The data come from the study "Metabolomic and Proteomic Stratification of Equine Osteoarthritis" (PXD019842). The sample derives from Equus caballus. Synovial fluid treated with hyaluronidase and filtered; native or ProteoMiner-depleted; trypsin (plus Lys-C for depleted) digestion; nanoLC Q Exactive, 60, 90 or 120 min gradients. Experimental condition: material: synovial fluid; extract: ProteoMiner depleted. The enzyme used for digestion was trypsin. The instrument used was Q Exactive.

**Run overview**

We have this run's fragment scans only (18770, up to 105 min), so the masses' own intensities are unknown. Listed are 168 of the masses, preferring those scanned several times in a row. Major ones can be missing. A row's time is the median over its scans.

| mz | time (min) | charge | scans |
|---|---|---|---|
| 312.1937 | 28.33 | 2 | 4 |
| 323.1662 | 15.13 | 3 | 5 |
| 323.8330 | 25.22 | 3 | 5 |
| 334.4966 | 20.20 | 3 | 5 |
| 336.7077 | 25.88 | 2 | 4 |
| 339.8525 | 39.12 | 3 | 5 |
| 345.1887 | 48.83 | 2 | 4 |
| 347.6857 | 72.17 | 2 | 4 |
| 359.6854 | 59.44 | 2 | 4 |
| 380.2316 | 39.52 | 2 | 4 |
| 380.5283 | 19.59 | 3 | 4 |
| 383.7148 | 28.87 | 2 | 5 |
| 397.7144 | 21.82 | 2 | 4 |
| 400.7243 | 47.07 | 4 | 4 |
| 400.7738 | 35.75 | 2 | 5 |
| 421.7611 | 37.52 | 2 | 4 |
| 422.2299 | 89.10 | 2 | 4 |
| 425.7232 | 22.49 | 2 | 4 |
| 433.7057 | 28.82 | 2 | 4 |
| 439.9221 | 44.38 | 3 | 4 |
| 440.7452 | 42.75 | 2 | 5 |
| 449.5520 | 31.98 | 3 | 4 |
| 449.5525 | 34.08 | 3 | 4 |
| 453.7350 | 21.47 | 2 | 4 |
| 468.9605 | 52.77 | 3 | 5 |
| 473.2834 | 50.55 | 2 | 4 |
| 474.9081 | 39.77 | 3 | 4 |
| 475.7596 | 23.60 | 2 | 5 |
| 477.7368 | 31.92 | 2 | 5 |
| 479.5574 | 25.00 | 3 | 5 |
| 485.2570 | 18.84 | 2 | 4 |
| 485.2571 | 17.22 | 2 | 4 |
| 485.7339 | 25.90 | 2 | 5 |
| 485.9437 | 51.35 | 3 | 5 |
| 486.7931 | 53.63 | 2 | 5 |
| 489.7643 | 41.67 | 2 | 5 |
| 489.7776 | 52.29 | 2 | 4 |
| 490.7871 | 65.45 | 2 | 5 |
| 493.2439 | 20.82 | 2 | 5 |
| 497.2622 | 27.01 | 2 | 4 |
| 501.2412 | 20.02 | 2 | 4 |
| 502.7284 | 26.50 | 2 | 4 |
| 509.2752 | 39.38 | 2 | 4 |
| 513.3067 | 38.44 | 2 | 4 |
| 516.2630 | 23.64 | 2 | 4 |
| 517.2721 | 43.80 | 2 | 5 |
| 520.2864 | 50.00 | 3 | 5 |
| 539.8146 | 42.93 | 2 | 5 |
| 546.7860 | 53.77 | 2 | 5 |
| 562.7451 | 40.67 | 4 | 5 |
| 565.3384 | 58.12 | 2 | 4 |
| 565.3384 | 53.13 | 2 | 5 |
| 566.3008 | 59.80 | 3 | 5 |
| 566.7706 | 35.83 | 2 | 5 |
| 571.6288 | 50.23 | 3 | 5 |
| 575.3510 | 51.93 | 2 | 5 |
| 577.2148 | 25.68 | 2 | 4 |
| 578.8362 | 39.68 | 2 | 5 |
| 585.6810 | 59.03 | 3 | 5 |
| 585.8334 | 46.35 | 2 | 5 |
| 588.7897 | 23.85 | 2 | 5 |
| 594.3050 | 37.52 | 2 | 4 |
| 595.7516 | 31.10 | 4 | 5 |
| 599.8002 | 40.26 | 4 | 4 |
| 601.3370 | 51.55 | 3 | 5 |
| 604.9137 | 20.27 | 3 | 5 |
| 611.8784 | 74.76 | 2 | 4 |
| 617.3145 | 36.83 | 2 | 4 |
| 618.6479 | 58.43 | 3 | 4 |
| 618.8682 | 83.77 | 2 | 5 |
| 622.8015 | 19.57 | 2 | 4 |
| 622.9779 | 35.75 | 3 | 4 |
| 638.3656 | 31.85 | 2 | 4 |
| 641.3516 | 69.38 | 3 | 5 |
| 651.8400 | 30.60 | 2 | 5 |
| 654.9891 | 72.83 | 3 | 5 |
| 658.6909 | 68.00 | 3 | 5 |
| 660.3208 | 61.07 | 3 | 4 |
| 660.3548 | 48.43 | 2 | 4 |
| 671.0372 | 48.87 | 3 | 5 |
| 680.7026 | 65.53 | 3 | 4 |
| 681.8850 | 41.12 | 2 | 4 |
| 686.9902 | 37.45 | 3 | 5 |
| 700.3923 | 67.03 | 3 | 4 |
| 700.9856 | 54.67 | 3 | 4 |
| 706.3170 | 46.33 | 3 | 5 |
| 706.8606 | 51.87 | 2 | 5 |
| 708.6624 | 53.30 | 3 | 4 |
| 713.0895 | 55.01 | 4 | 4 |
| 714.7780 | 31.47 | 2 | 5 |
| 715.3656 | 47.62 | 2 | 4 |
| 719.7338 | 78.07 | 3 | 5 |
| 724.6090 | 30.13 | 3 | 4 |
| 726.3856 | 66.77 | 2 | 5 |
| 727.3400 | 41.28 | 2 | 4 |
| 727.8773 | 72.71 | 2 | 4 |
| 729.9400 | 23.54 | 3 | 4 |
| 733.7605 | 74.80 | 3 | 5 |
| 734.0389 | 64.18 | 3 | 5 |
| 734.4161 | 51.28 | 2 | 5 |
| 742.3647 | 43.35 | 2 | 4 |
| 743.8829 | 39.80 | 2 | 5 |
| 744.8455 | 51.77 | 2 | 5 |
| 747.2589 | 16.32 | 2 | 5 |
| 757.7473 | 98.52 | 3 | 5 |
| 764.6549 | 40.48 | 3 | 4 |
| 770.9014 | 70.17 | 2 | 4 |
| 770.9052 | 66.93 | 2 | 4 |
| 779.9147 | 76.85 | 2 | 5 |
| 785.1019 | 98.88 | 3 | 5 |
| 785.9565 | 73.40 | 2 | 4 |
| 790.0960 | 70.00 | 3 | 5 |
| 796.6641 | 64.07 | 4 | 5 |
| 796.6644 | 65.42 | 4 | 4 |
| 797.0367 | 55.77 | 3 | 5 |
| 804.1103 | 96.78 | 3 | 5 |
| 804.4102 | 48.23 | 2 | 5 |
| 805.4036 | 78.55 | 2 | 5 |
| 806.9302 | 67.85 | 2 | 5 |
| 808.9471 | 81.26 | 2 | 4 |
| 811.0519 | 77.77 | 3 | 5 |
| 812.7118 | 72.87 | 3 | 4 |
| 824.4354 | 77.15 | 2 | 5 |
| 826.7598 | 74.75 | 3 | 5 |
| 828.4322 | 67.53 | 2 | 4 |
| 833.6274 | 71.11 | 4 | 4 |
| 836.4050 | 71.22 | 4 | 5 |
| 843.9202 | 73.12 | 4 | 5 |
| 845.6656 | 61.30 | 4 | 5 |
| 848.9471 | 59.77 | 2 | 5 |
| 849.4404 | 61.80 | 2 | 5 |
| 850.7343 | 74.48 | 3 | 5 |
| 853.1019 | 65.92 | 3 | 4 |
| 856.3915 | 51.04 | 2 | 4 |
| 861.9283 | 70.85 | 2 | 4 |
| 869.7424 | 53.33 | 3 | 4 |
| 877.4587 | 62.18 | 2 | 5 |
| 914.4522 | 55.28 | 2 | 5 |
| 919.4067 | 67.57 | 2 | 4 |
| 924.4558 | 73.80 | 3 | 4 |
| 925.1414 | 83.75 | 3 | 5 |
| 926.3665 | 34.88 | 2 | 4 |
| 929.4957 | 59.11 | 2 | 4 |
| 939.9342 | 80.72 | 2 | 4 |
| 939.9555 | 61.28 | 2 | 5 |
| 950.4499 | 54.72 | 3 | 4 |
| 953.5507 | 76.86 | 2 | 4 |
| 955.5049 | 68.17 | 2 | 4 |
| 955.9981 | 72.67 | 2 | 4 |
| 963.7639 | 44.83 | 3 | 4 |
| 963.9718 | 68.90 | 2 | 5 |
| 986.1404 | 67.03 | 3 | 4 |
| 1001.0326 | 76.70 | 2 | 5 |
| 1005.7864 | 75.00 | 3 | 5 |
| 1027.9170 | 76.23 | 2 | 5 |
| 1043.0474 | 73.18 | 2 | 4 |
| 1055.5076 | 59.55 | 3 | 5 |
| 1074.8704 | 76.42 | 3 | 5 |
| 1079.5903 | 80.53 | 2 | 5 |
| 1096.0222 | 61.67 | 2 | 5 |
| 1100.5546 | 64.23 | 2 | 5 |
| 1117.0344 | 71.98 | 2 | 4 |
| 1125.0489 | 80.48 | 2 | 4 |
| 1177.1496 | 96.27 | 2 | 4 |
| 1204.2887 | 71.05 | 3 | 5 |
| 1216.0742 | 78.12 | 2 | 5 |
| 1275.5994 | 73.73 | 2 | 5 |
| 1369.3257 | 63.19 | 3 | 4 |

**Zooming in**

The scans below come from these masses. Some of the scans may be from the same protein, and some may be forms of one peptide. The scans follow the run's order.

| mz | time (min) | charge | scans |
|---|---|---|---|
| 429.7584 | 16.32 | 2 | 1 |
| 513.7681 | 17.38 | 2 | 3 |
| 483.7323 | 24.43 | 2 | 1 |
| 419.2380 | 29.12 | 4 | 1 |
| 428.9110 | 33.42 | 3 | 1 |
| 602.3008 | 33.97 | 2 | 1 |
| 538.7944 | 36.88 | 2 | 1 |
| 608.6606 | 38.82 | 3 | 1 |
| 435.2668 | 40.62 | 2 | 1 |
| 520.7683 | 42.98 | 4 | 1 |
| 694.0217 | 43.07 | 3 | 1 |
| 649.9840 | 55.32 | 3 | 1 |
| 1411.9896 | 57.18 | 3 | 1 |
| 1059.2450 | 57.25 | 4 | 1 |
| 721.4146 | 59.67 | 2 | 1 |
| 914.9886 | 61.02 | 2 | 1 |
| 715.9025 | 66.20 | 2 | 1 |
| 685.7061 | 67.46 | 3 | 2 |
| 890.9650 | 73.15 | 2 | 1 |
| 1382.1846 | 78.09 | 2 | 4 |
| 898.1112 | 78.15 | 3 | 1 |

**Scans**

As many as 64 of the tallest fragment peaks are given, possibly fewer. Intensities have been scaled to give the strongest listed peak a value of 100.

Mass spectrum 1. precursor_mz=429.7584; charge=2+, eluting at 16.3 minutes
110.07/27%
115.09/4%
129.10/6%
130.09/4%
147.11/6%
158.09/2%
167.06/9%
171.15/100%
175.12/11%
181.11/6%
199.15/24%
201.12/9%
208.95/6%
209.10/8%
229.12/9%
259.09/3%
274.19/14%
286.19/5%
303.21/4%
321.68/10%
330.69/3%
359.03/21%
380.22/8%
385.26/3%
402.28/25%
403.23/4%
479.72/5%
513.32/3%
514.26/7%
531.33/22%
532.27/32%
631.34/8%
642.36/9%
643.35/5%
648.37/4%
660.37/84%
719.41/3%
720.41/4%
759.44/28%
Marked peaks: 147.11 y1 +K, 303.21 y2 +R, 402.28 y3 +V, 531.33 y4 +E, 660.37 y5 +E, 330.69 y5++, 759.44 y6 +V, 380.22 y6++, 199.15 b2 +VV, 129.10 y1-H2O, 130.09 y1-NH3, 286.19 y2-NH3, 385.26 y3-NH3, 513.32 y4-H2O, 642.36 y5-H2O, 321.68 y5-H2O++, 171.15 a2, 201.12 internal VE-CO, 229.12 internal VE, 259.09 internal EE, 514.26 internal EEVR
Ranking:
  VVEEVRK (very high, 99%)
Source protein: 10-formyltetrahydrofolate dehydrogenase (ALDH1L1, H9H007)

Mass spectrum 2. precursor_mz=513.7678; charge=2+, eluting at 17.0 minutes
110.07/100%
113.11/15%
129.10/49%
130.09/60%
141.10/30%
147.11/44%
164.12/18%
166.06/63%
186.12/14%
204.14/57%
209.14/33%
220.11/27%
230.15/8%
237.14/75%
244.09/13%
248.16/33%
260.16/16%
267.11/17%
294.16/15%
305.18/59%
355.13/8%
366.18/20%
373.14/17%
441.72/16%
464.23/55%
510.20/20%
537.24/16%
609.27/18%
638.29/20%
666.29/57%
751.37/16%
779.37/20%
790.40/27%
Marked peaks: 147.11 y1 +K, 248.16 y2 +T, 790.40 y6, 464.23 y7++ +H, 237.14 b2 +VH, 366.18 b3 +E, 666.29 b5 +NE[Carbamidomethyl], 779.37 b6 +I, 129.10 y1-H2O, 130.09 y1-NH3, 230.15 y2-H2O, 209.14 a2, 638.29 a5, 751.37 a6, 244.09 internal EN, 267.11 internal HE, 110.07 imm. H
Ranking:
  VHENE[Carbamidomethyl]ITK (low, 55%)
  VHE[Carbamidomethyl]NEITK (very low, 15%)
The fragments leave the site open.
Source protein: Decorin (DCN, O46542), if the peptide is right

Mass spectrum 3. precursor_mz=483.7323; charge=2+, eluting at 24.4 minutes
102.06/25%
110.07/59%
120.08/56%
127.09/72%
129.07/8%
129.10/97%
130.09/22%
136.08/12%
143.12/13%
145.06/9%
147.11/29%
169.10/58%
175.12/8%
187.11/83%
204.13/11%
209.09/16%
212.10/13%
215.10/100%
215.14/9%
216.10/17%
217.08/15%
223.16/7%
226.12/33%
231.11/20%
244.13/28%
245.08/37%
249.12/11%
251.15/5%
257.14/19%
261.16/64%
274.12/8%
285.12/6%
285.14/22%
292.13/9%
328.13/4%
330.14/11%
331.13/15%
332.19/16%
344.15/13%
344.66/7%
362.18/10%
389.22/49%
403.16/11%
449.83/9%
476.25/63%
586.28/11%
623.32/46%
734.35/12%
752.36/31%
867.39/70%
Marked peaks: 147.11 y1 +K, 261.16 y2 +N, 332.19 y3 +A, 389.22 y4 +G, 476.25 y5 +S, 623.32 y6 +F, 752.36 y7 +E, 867.39 y8 +D, 215.10 b2 +VD, 344.15 b3 +E, 129.10 y1-H2O, 130.09 y1-NH3, 244.13 y2-NH3, 734.35 y7-H2O, 187.11 a2, 129.07 internal GA, 145.06 internal SG, 216.10 internal SGA, 217.08 internal DE-CO, 245.08 internal DE, 274.12 internal FSG-H2O, 292.13 internal FSG, 330.14 internal SGAN, 102.06 imm. E, 120.08 imm. F
Ranking:
  VDEFSGANK (very high, 99%)
Source protein: Thioredoxin (TXN, O97508)

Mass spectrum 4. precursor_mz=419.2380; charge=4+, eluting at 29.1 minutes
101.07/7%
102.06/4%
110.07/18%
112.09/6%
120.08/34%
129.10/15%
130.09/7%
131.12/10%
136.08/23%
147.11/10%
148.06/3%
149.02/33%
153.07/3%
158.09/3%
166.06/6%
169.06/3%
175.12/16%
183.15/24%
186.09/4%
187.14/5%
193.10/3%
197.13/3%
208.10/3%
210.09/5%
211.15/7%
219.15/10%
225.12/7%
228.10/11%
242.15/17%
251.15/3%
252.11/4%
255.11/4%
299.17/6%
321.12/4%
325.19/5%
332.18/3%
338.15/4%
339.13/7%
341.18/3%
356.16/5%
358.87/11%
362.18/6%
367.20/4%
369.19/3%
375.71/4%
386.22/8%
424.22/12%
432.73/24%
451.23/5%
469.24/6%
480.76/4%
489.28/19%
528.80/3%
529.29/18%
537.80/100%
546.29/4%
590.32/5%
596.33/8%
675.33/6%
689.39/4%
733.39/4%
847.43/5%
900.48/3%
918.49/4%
Marked peaks: 175.12 y1 +R, 386.22 y3 +PN, 375.71 y6++ +HAR, 432.73 y7++ +N, 489.28 y8++ +I, 537.80 y9++ +P, 358.87 y9+++, 242.15 b2 +IQ, 299.17 b3 +G, 158.09 y1-NH3, 369.19 y3-NH3, 596.33 y5-NH3, 733.39 y6-NH3, 367.20 y6-NH3++, 847.43 y7-NH3, 424.22 y7-NH3++, 480.76 y8-NH3++, 529.29 y9-NH3++, 225.12 b2-NH3, 469.24 b5-H2O, 183.15 internal IP-CO, 186.09 internal QG, 211.15 internal IP, 252.11 internal NH, 325.19 internal PIN, 689.39 internal PINHAR, 101.07 imm. Q, 110.07 imm. H, 112.09 imm. R-NH3
Ranking:
  IQGSTIPINHARPNR (very high, 99%)
Source protein: 10-formyltetrahydrofolate dehydrogenase (ALDH1L1, H9H007)

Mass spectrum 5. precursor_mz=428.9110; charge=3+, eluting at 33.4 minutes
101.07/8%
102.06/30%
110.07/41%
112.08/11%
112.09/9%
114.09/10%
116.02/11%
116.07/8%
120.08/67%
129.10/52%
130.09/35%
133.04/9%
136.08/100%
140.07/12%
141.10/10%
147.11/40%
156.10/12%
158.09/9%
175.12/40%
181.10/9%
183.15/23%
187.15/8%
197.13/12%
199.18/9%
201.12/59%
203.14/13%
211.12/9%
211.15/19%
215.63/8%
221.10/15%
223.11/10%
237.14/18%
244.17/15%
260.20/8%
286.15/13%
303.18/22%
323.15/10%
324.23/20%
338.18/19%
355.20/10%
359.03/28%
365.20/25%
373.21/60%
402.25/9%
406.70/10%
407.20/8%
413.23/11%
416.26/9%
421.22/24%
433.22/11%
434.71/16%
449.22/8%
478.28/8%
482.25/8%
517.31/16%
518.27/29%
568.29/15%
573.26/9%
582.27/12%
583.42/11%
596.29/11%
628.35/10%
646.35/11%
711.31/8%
Marked peaks: 147.11 y1 +K, 260.20 y2 +I, 187.15 y3++ +L, 583.42 y5 +PI, 413.23 b4, 573.26 b5 +C[Carbamidomethyl], 129.10 y1-H2O, 130.09 y1-NH3, 211.12 b2-NH3, 101.07 imm. Q, 102.06 imm. E, 112.09 imm. R-NH3, 133.04 imm. C(cam)
Ranking:
  ARQGC[Carbamidomethyl]EPILIK (high, 90%)
Source protein: Secreted frizzled-related protein 3 (FRZB, F6WNV3)

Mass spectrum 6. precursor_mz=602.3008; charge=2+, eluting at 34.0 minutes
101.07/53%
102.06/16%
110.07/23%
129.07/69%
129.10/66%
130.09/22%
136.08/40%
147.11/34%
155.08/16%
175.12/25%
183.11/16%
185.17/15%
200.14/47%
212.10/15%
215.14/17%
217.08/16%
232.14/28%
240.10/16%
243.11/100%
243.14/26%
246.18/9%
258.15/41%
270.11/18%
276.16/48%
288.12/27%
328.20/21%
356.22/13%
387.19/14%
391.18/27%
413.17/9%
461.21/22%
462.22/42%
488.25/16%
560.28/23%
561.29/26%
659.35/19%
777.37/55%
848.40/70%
Marked peaks: 147.11 y1 +K, 276.16 y2 +E, 391.18 y3 +D, 462.22 y4 +A, 561.29 y5 +V, 777.37 y7 +SE, 848.40 y8 +A, 129.07 b2 +GA, 243.11 b3 +N, 129.10 y1-H2O, 130.09 y1-NH3, 258.15 y2-H2O, 101.07 a2, 217.08 internal SE, 270.11 internal ASE-H2O, 288.12 internal ASE, 387.19 internal ASEV, 102.06 imm. E
Ranking:
  GANIASEVADEK (very high, 99%)
Source protein: Glycerol-3-phosphate dehydrogenase [NAD(+)] (GPD1, A0A3Q2HV72)

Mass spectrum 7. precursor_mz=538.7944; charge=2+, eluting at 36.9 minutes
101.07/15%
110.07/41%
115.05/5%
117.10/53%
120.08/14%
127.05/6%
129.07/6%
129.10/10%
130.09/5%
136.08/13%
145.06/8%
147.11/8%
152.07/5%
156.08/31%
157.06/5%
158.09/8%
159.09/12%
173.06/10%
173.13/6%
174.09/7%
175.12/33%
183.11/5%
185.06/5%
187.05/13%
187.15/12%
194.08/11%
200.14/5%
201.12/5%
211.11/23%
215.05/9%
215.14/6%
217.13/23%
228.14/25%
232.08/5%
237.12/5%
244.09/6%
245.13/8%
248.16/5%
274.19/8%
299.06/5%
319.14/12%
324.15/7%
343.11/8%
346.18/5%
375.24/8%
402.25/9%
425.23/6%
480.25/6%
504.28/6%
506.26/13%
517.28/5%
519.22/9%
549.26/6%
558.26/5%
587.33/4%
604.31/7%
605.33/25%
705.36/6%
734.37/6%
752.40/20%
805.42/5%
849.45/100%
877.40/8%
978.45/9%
Marked peaks: 175.12 y1 +R, 274.19 y2 +V, 375.24 y3 +T, 504.28 y4 +E, 605.33 y5 +T, 752.40 y6 +F, 849.45 y7 +P, 425.23 y7++, 228.14 b2 +VQ, 158.09 y1-NH3, 480.25 y8-H2O++, 211.11 b2-NH3, 200.14 a2, 346.18 internal PFT, 101.07 imm. Q, 120.08 imm. F
Ranking:
  VQPFTETVR (very high, 99%)
Source protein: Alpha-2-macroglobulin (A2M, F6QAD8)
Probable co-eluting peptide: NSLWHTGDTSDQVR [z=3] - 402.25 y3, 517.28 y4, 604.31 y5, 705.36 y6, 877.40 y8, 978.45 y9

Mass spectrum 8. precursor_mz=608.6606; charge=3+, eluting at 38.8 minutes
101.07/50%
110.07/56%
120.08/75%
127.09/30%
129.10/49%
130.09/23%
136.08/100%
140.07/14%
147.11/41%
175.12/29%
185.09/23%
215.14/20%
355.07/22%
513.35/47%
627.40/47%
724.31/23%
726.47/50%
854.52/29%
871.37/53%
Marked peaks: 147.11 y1 +K, 513.35 y4 +PLR, 627.40 y5 +N, 726.47 y6 +V, 854.52 y7 +Q, 724.31 b7, 871.37 b8 +F, 129.10 y1-H2O, 130.09 y1-NH3, 101.07 imm. Q, 110.07 imm. H, 120.08 imm. F
Ranking:
  GQQHSDAFVQVNPLRK (high, 90%)
Source protein: glutathione transferase (A0A5F5PNV1)

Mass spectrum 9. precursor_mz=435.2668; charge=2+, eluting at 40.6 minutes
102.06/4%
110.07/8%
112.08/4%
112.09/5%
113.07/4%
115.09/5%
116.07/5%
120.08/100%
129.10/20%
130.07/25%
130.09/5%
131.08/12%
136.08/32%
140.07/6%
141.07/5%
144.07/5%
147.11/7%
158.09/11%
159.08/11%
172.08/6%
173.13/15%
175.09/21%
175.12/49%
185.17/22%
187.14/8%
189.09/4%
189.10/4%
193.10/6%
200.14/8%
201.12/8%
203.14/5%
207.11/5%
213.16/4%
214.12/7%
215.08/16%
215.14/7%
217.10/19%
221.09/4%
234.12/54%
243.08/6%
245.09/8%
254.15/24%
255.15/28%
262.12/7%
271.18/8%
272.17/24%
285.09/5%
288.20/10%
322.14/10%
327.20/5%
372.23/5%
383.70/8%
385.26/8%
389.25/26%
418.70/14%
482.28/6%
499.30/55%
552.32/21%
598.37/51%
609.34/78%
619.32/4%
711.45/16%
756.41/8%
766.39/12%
Marked peaks: 175.12 y1 +R, 272.17 y2 +P, 385.26 y3 +I, 499.30 y4 +N, 598.37 y5 +V, 711.45 y6 +L, 159.08 b2 +AS, 158.09 y1-NH3, 255.15 y2-NH3, 482.28 y4-NH3, 141.07 b2-H2O, 254.15 b3-H2O, 131.08 a2, 327.20 internal LVN, 112.09 imm. R-NH3
Ranking:
  ASLVNIPR (very high, 99%)
Source protein: Secreted frizzled-related protein 3 (FRZB, F6WNV3)
Probable co-eluting peptide: NFGYTLR [z=2] - 262.12 b2, 288.20 y2, 389.25 y3, 552.32 y4, 609.34 y5, 756.41 y6

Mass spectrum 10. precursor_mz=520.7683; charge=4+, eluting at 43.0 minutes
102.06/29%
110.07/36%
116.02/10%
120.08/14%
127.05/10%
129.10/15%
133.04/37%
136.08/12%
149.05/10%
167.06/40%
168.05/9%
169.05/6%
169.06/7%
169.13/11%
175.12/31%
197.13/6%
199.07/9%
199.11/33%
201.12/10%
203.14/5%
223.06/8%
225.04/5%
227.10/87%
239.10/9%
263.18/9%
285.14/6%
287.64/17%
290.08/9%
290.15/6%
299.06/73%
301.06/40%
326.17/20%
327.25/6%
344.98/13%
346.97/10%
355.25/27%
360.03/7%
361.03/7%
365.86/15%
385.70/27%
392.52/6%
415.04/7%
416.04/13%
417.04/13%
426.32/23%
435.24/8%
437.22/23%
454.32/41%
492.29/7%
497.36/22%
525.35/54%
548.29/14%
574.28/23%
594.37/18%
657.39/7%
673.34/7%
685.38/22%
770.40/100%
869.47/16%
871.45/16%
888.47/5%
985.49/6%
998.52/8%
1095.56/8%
Marked peaks: 175.12 y1 +R, 290.15 y2 +D, 437.22 y3 +F, 574.28 y4 +H, 287.64 y4++, 673.34 y5 +V, 770.40 y6 +P, 385.70 y6++, 869.47 y7 +V, 435.24 y7++, 998.52 y8 +E, 1095.56 y9 +P, 548.29 y9++, 365.86 y9+++, 355.25 b3 +RVV, 454.32 b4 +V, 525.35 b5 +A, 263.18 b5++, 685.38 b6 +C[Carbamidomethyl], 871.45 b8 +EG, 985.49 b9 +N, 327.25 a3, 426.32 a4, 497.36 a5, 657.39 a6, 169.13 internal VP-CO, 197.13 internal VP, 199.11 internal PE-CO, 227.10 internal PE, 285.14 internal HF, 290.08 internal C[Carbamidomethyl]E, 326.17 internal PEV, 102.06 imm. E, 110.07 imm. H, 120.08 imm. F, 133.04 imm. C(cam)
Ranking:
  RVVVAC[Carbamidomethyl]EGNPEVPVHFDR (very high, 99%)
Source protein: Ribonuclease 4 (RNASE4, W0UVF5)

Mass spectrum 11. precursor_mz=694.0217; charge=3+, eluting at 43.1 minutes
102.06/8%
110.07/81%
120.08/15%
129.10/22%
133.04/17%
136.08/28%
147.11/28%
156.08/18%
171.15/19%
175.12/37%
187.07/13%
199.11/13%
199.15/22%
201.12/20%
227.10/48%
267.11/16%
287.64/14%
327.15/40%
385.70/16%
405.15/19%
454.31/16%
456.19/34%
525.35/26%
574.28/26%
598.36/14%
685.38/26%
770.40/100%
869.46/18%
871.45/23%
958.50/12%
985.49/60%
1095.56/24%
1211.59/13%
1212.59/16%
The same neutral mass as scan 10, at another charge and at about the same time. The peaks in common include that scan's b9, y1, y4, y4++, y6, y6++, y7 and y9.
Marked peaks: 175.12 y1 +R, 574.28 y4 +HFD, 287.64 y4++, 770.40 y6 +PV, 385.70 y6++, 869.46 y7 +V, 1095.56 y9 +PE, 454.31 b4, 525.35 b5 +A, 685.38 b6 +C[Carbamidomethyl], 871.45 b8 +EG, 985.49 b9 +N, 1211.59 b11 +PE, 171.15 internal VV-CO, 187.07 internal EG, 199.11 internal PE-CO, 199.15 internal VV, 227.10 internal PE, 102.06 imm. E, 110.07 imm. H, 120.08 imm. F, 133.04 imm. C(cam), 1212.59 b11 iso1
Ranking:
  RVVVAC[Carbamidomethyl]EGNPEVPVHFDR (very high, 99%)
Source protein: Ribonuclease 4 (RNASE4, W0UVF5)

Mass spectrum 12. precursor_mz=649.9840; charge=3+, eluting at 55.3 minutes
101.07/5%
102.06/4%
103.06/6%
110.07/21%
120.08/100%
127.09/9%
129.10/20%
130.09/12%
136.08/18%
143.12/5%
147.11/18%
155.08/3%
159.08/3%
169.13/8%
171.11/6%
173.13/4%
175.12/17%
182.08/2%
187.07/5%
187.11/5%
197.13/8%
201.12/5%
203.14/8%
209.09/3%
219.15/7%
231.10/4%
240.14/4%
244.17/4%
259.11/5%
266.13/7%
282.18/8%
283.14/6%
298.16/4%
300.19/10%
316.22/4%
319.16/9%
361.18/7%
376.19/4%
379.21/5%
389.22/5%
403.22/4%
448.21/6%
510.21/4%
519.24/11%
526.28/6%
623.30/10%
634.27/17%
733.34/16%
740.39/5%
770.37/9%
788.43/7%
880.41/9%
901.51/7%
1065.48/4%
Marked peaks: 147.11 y1 +K, 319.16 y3 +GD, 448.21 y4 +E, 519.24 y5 +A, 634.27 y6 +D, 733.34 y7 +V, 880.41 y8 +F, 1065.48 y11 +GGA, 510.21 b4, 623.30 b5 +L, 770.37 b6 +F, 129.10 y1-H2O, 130.09 y1-NH3, 143.12 internal IG-CO, 159.08 internal DA-CO, 171.11 internal IG, 187.07 internal DA, 266.13 internal HQ, 379.21 internal HQL, 526.28 internal HQLF, 101.07 imm. Q, 102.06 imm. E, 110.07 imm. H, 120.08 imm. F
Ranking:
  M[Oxidation]PHQLFIGGAFVDAEGDK (very high, 98%)
Source protein: 10-formyltetrahydrofolate dehydrogenase (ALDH1L1, H9H007)

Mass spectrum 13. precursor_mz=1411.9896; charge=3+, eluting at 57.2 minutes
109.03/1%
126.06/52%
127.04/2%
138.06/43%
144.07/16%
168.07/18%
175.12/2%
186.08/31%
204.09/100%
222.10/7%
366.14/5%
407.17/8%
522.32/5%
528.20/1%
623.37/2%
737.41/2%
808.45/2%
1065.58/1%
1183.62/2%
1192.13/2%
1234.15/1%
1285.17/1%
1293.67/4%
Marked peaks: 175.12 y1 +R, 522.32 y4 +PHL, 623.37 y5 +T, 737.41 y6 +N, 808.45 y7 +A, 1065.58 y10 +GSL, 138.06 ox HexNAc fragment, 144.07 ox HexNAc fragment, 168.07 ox HexNAc-2H2O, 186.08 ox HexNAc-H2O, 204.09 ox HexNAc, 366.14 ox HexHexNAc, 528.20 ox Hex2HexNAc, 1192.13 Y0++, 1293.67 Y1++
Ranking:
  LGLSFNSISAVDNGSLANTPHLR plus an N-glycan near 1851 Da; its composition is open (high, 90%)
Source protein: Decorin (DCN, O46542)

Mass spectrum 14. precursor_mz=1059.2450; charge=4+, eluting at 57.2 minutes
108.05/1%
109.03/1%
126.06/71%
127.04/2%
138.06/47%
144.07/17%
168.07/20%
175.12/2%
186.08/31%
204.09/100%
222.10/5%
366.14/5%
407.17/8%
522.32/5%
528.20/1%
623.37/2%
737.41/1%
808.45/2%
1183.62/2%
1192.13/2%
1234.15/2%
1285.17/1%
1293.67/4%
Marked peaks: 175.12 y1 +R, 522.32 y4 +PHL, 623.37 y5 +T, 737.41 y6 +N, 808.45 y7 +A, 138.06 ox HexNAc fragment, 144.07 ox HexNAc fragment, 168.07 ox HexNAc-2H2O, 186.08 ox HexNAc-H2O, 204.09 ox HexNAc, 366.14 ox HexHexNAc, 528.20 ox Hex2HexNAc, 1192.13 Y0++, 1293.67 Y1++
Ranking:
  LGLSFNSISAVDNGSLANTPHLR, glycosylated (about 1851 Da of glycan, composition uncertain) (high, 90%)
Source protein: Decorin (DCN, O46542)

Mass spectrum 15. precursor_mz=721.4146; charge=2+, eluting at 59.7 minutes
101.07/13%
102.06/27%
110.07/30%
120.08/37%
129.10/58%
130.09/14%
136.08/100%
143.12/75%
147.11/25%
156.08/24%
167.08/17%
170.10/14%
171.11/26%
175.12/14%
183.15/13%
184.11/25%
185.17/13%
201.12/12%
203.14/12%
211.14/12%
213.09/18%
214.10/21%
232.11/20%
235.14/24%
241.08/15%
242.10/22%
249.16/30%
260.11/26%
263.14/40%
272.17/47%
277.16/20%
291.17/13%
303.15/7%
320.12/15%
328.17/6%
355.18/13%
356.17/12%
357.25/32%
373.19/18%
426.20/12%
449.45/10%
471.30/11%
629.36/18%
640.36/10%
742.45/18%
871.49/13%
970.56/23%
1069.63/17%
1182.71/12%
Marked peaks: 147.11 y1 +K, 357.25 y3 +PL, 471.30 y4 +N, 629.36 y6 +GT, 742.45 y7 +L, 871.49 y8 +E, 970.56 y9 +V, 1069.63 y10 +V, 1182.71 y11 +I, 260.11 b2 +QM, 373.19 b3 +I, 129.10 y1-H2O, 130.09 y1-NH3, 242.10 b2-H2O, 355.18 b3-H2O, 356.17 b3-NH3, 101.07 a1, 232.11 a2, 102.06 imm. E
Ranking:
  QMIVVELGTNPLK (very high, 99%)
Source protein: Decorin (DCN, O46542)

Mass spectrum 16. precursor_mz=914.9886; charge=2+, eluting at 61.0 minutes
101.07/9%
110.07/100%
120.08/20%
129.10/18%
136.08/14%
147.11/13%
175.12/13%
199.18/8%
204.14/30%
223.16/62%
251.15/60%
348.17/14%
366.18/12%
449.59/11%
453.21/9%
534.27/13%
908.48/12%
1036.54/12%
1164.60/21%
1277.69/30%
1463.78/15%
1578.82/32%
Marked peaks: 175.12 y1 +R, 908.48 y7, 1036.54 y8 +Q, 1164.60 y9 +Q, 1277.69 y10 +L, 1463.78 y12 +SV, 1578.82 y13 +D, 251.15 b2 +HL, 366.18 b3 +D, 453.21 b4 +S, 348.17 b3-H2O, 534.27 b5-H2O, 223.16 a2, 101.07 imm. Q, 110.07 imm. H, 136.08 imm. Y
Ranking:
  HLDSVLQQLQTEVYR (very high, 99%)
Source protein: Insulin-like growth factor-binding protein 6 (IGFBP6, A0A9L0RQ35)

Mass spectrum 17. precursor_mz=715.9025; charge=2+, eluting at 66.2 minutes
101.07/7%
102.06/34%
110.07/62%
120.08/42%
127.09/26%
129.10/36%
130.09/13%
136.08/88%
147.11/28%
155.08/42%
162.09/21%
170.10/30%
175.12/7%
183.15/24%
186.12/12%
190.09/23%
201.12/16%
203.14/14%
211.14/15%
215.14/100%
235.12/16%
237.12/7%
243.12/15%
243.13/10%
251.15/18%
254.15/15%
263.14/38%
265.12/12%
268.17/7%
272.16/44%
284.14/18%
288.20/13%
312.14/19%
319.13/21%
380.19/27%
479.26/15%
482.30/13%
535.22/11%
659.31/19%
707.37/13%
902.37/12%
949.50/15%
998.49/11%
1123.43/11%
Marked peaks: 215.14 y2 +PV, 272.16 y3 +G, 482.30 y5 +PL, 251.15 b2 +IH, 380.19 b3 +E, 479.26 b4 +V, 707.37 b6 +LD, 949.50 b8 +LE, 254.15 y3-H2O, 268.17 internal PLG, 102.06 imm. E, 110.07 imm. H
Ranking:
  IHEVLDLEPLGPV (very high, 99%)
Source protein: Decorin (DCN, O46542)

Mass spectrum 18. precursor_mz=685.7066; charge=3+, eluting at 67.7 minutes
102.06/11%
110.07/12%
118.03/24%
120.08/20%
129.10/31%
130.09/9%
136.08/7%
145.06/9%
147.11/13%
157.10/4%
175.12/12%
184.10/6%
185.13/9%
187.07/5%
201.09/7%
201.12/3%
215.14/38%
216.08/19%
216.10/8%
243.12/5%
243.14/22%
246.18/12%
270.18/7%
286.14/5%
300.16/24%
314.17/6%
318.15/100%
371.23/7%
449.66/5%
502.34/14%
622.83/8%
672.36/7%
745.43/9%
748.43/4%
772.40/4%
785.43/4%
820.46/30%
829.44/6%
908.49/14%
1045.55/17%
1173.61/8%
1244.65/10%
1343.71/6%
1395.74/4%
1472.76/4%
Marked peaks: 175.12 y1 +R, 502.34 y4 +TLI, 745.43 y6 +QD, 908.49 y7 +Y, 1045.55 y8 +H, 1173.61 y9 +Q, 1244.65 y10 +A, 622.83 y10++, 1343.71 y11 +V, 672.36 y11++, 1472.76 y12 +E, 772.40 y13++ +A, 243.14 b2 +LE, 300.16 b3 +G, 215.14 a2, 270.18 internal GVL, 286.14 internal EGV, 314.17 internal LAE, 102.06 imm. E, 110.07 imm. H, 136.08 imm. Y
Ranking:
  LEGVLAEVAQHYQDTLIR (very high, 99%)
Source protein: Ras GTPase-activating-like protein IQGAP1 (IQGAP1, A0A3Q2HXB2)

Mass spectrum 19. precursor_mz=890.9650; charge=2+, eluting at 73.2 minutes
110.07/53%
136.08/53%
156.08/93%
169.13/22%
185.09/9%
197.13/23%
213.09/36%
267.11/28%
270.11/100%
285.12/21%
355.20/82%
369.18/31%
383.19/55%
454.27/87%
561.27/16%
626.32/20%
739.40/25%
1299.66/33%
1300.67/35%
Marked peaks: 156.08 y1 +H, 285.12 y2 +E, 561.27 y4 +YL, 1299.66 y11, 197.13 b2 +VP, 369.18 b4 +DG, 267.11 y2-H2O, 169.13 a2, 185.09 internal PS, 213.09 internal PD, 270.11 internal PDG, 355.20 internal GLPS, 383.19 internal PDGL, 626.32 internal PSALEQ, 110.07 imm. H, 136.08 imm. Y, 1300.67 y11 iso1
Ranking:
  VPDGLPSALEQLYLEH (high, 90%)
Source protein: Fibromodulin (FMOD, A2Q126)

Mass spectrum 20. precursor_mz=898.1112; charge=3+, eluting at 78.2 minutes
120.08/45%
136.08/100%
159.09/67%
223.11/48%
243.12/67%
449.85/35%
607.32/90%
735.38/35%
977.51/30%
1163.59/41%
Marked peaks: 607.32 y5, 735.38 y6 +Q, 977.51 y8 +EI, 1163.59 y9 +W, 223.11 a2, 120.08 imm. F, 136.08 imm. Y, 159.09 imm. W
Ranking:
  SYSGVSLFSNPVQYWEIQPSTFR (low, 60%)
Source protein: Decorin (DCN, O46542), if the peptide is right

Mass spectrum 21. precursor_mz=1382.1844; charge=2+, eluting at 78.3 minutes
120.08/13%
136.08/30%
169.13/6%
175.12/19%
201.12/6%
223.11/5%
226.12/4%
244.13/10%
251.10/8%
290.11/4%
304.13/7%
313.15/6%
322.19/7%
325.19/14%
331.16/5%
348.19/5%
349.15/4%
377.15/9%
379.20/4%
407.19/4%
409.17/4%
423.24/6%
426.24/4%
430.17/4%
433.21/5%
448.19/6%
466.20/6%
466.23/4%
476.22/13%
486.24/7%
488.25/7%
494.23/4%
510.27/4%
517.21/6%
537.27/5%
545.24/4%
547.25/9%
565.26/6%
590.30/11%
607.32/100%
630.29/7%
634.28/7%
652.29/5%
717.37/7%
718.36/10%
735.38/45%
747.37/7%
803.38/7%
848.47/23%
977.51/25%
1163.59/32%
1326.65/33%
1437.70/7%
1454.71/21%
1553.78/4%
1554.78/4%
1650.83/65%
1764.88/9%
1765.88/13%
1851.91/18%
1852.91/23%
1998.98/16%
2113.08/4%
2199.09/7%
Marked peaks: 175.12 y1 +R, 322.19 y2 +F, 423.24 y3 +T, 510.27 y4 +S, 607.32 y5 +P, 735.38 y6 +Q, 848.47 y7 +I, 977.51 y8 +E, 1163.59 y9 +W, 1326.65 y10 +Y, 1454.71 y11 +Q, 1553.78 y12 +V, 1650.83 y13 +P, 1764.88 y14 +N, 1851.91 y15 +S, 1998.98 y16 +F, 2199.09 y18 +SL, 409.17 b4, 466.20 b5 +G, 565.26 b6 +V, 652.29 b7 +S, 1437.70 b14, 590.30 y5-NH3, 717.37 y6-H2O, 718.36 y6-NH3, 304.13 b3-H2O, 448.19 b5-H2O, 547.25 b6-H2O, 634.28 b7-H2O, 747.37 b8-H2O, 537.27 a6, 201.12 internal SL, 223.11 internal SY-CO, 226.12 internal QP, 244.13 internal SGV, 251.10 internal SY, 313.15 internal QPS, 325.19 internal PVQ, 331.16 internal SGVS, 348.19 internal SLF, 349.15 internal FSN, 407.19 internal YSGV, 426.24 internal IQPS, 433.21 internal PSTF, 488.25 internal PVQY, 803.38 internal PVQYWE, 120.08 imm. F, 136.08 imm. Y, 1554.78 y12 iso1, 1765.88 y14 iso1, 1852.91 y15 iso1
Ranking:
  ASYSGVSLFSNPVQYWEIQPSTFR (very high, 99%)
Source protein: Decorin (DCN, O46542)

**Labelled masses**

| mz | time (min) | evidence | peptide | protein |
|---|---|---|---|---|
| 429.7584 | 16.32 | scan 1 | VVEEVRK | ALDH1L1 |
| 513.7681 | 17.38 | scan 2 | VHENE[Carbamidomethyl]ITK (uncertain) | DCN, if the peptide is right |
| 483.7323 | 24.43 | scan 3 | VDEFSGANK | TXN |
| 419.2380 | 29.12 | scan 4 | IQGSTIPINHARPNR | ALDH1L1 |
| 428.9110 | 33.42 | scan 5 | ARQGC[Carbamidomethyl]EPILIK | FRZB |
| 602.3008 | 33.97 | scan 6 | GANIASEVADEK | GPD1 |
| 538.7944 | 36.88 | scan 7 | VQPFTETVR | A2M |
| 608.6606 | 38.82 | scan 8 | GQQHSDAFVQVNPLRK | glutathione transferase (A0A5F5PNV1) |
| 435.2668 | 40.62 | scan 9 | ASLVNIPR | FRZB |
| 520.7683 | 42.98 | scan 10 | RVVVAC[Carbamidomethyl]EGNPEVPVHFDR | RNASE4 |
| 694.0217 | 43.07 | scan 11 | RVVVAC[Carbamidomethyl]EGNPEVPVHFDR | RNASE4 |
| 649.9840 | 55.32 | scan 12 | M[Oxidation]PHQLFIGGAFVDAEGDK | ALDH1L1 |
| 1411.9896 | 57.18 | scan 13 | LGLSFNSISAVDNGSLANTPHLR, glycosylated (about 1851 Da of glycan, composition uncertain) | DCN |
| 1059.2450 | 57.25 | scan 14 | LGLSFNSISAVDNGSLANTPHLR carrying about 1851 Da of N-glycan of unsettled composition | DCN |
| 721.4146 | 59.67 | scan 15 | QMIVVELGTNPLK | DCN |
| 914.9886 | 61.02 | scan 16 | HLDSVLQQLQTEVYR | IGFBP6 |
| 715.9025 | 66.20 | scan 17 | IHEVLDLEPLGPV | DCN |
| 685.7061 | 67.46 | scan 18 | LEGVLAEVAQHYQDTLIR | IQGAP1 |
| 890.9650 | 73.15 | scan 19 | VPDGLPSALEQLYLEH | FMOD |
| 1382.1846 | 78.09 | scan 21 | ASYSGVSLFSNPVQYWEIQPSTFR | DCN |
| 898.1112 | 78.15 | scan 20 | SYSGVSLFSNPVQYWEIQPSTFR (uncertain) | DCN, if the peptide is right |

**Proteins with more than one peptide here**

- Scans 1, 4 and 12: 3 peptides of 10-formyltetrahydrofolate dehydrogenase (ALDH1L1, H9H007). These scans cover residues 432-449, 552-566 and 739-745 of its 914 residues.
- Scans 5 and 9: 2 peptides of Secreted frizzled-related protein 3 (FRZB, F6WNV3). These scans cover residues 115-125 and 225-232 of its 325 residues.
- Scans 13, 14, 15, 17 and 21: 4 peptides of Decorin (DCN, O46542). These scans cover residues 42-54, 176-188, 251-273 and 323-346 of its 360 residues. Scans 2 and 20 may belong here too.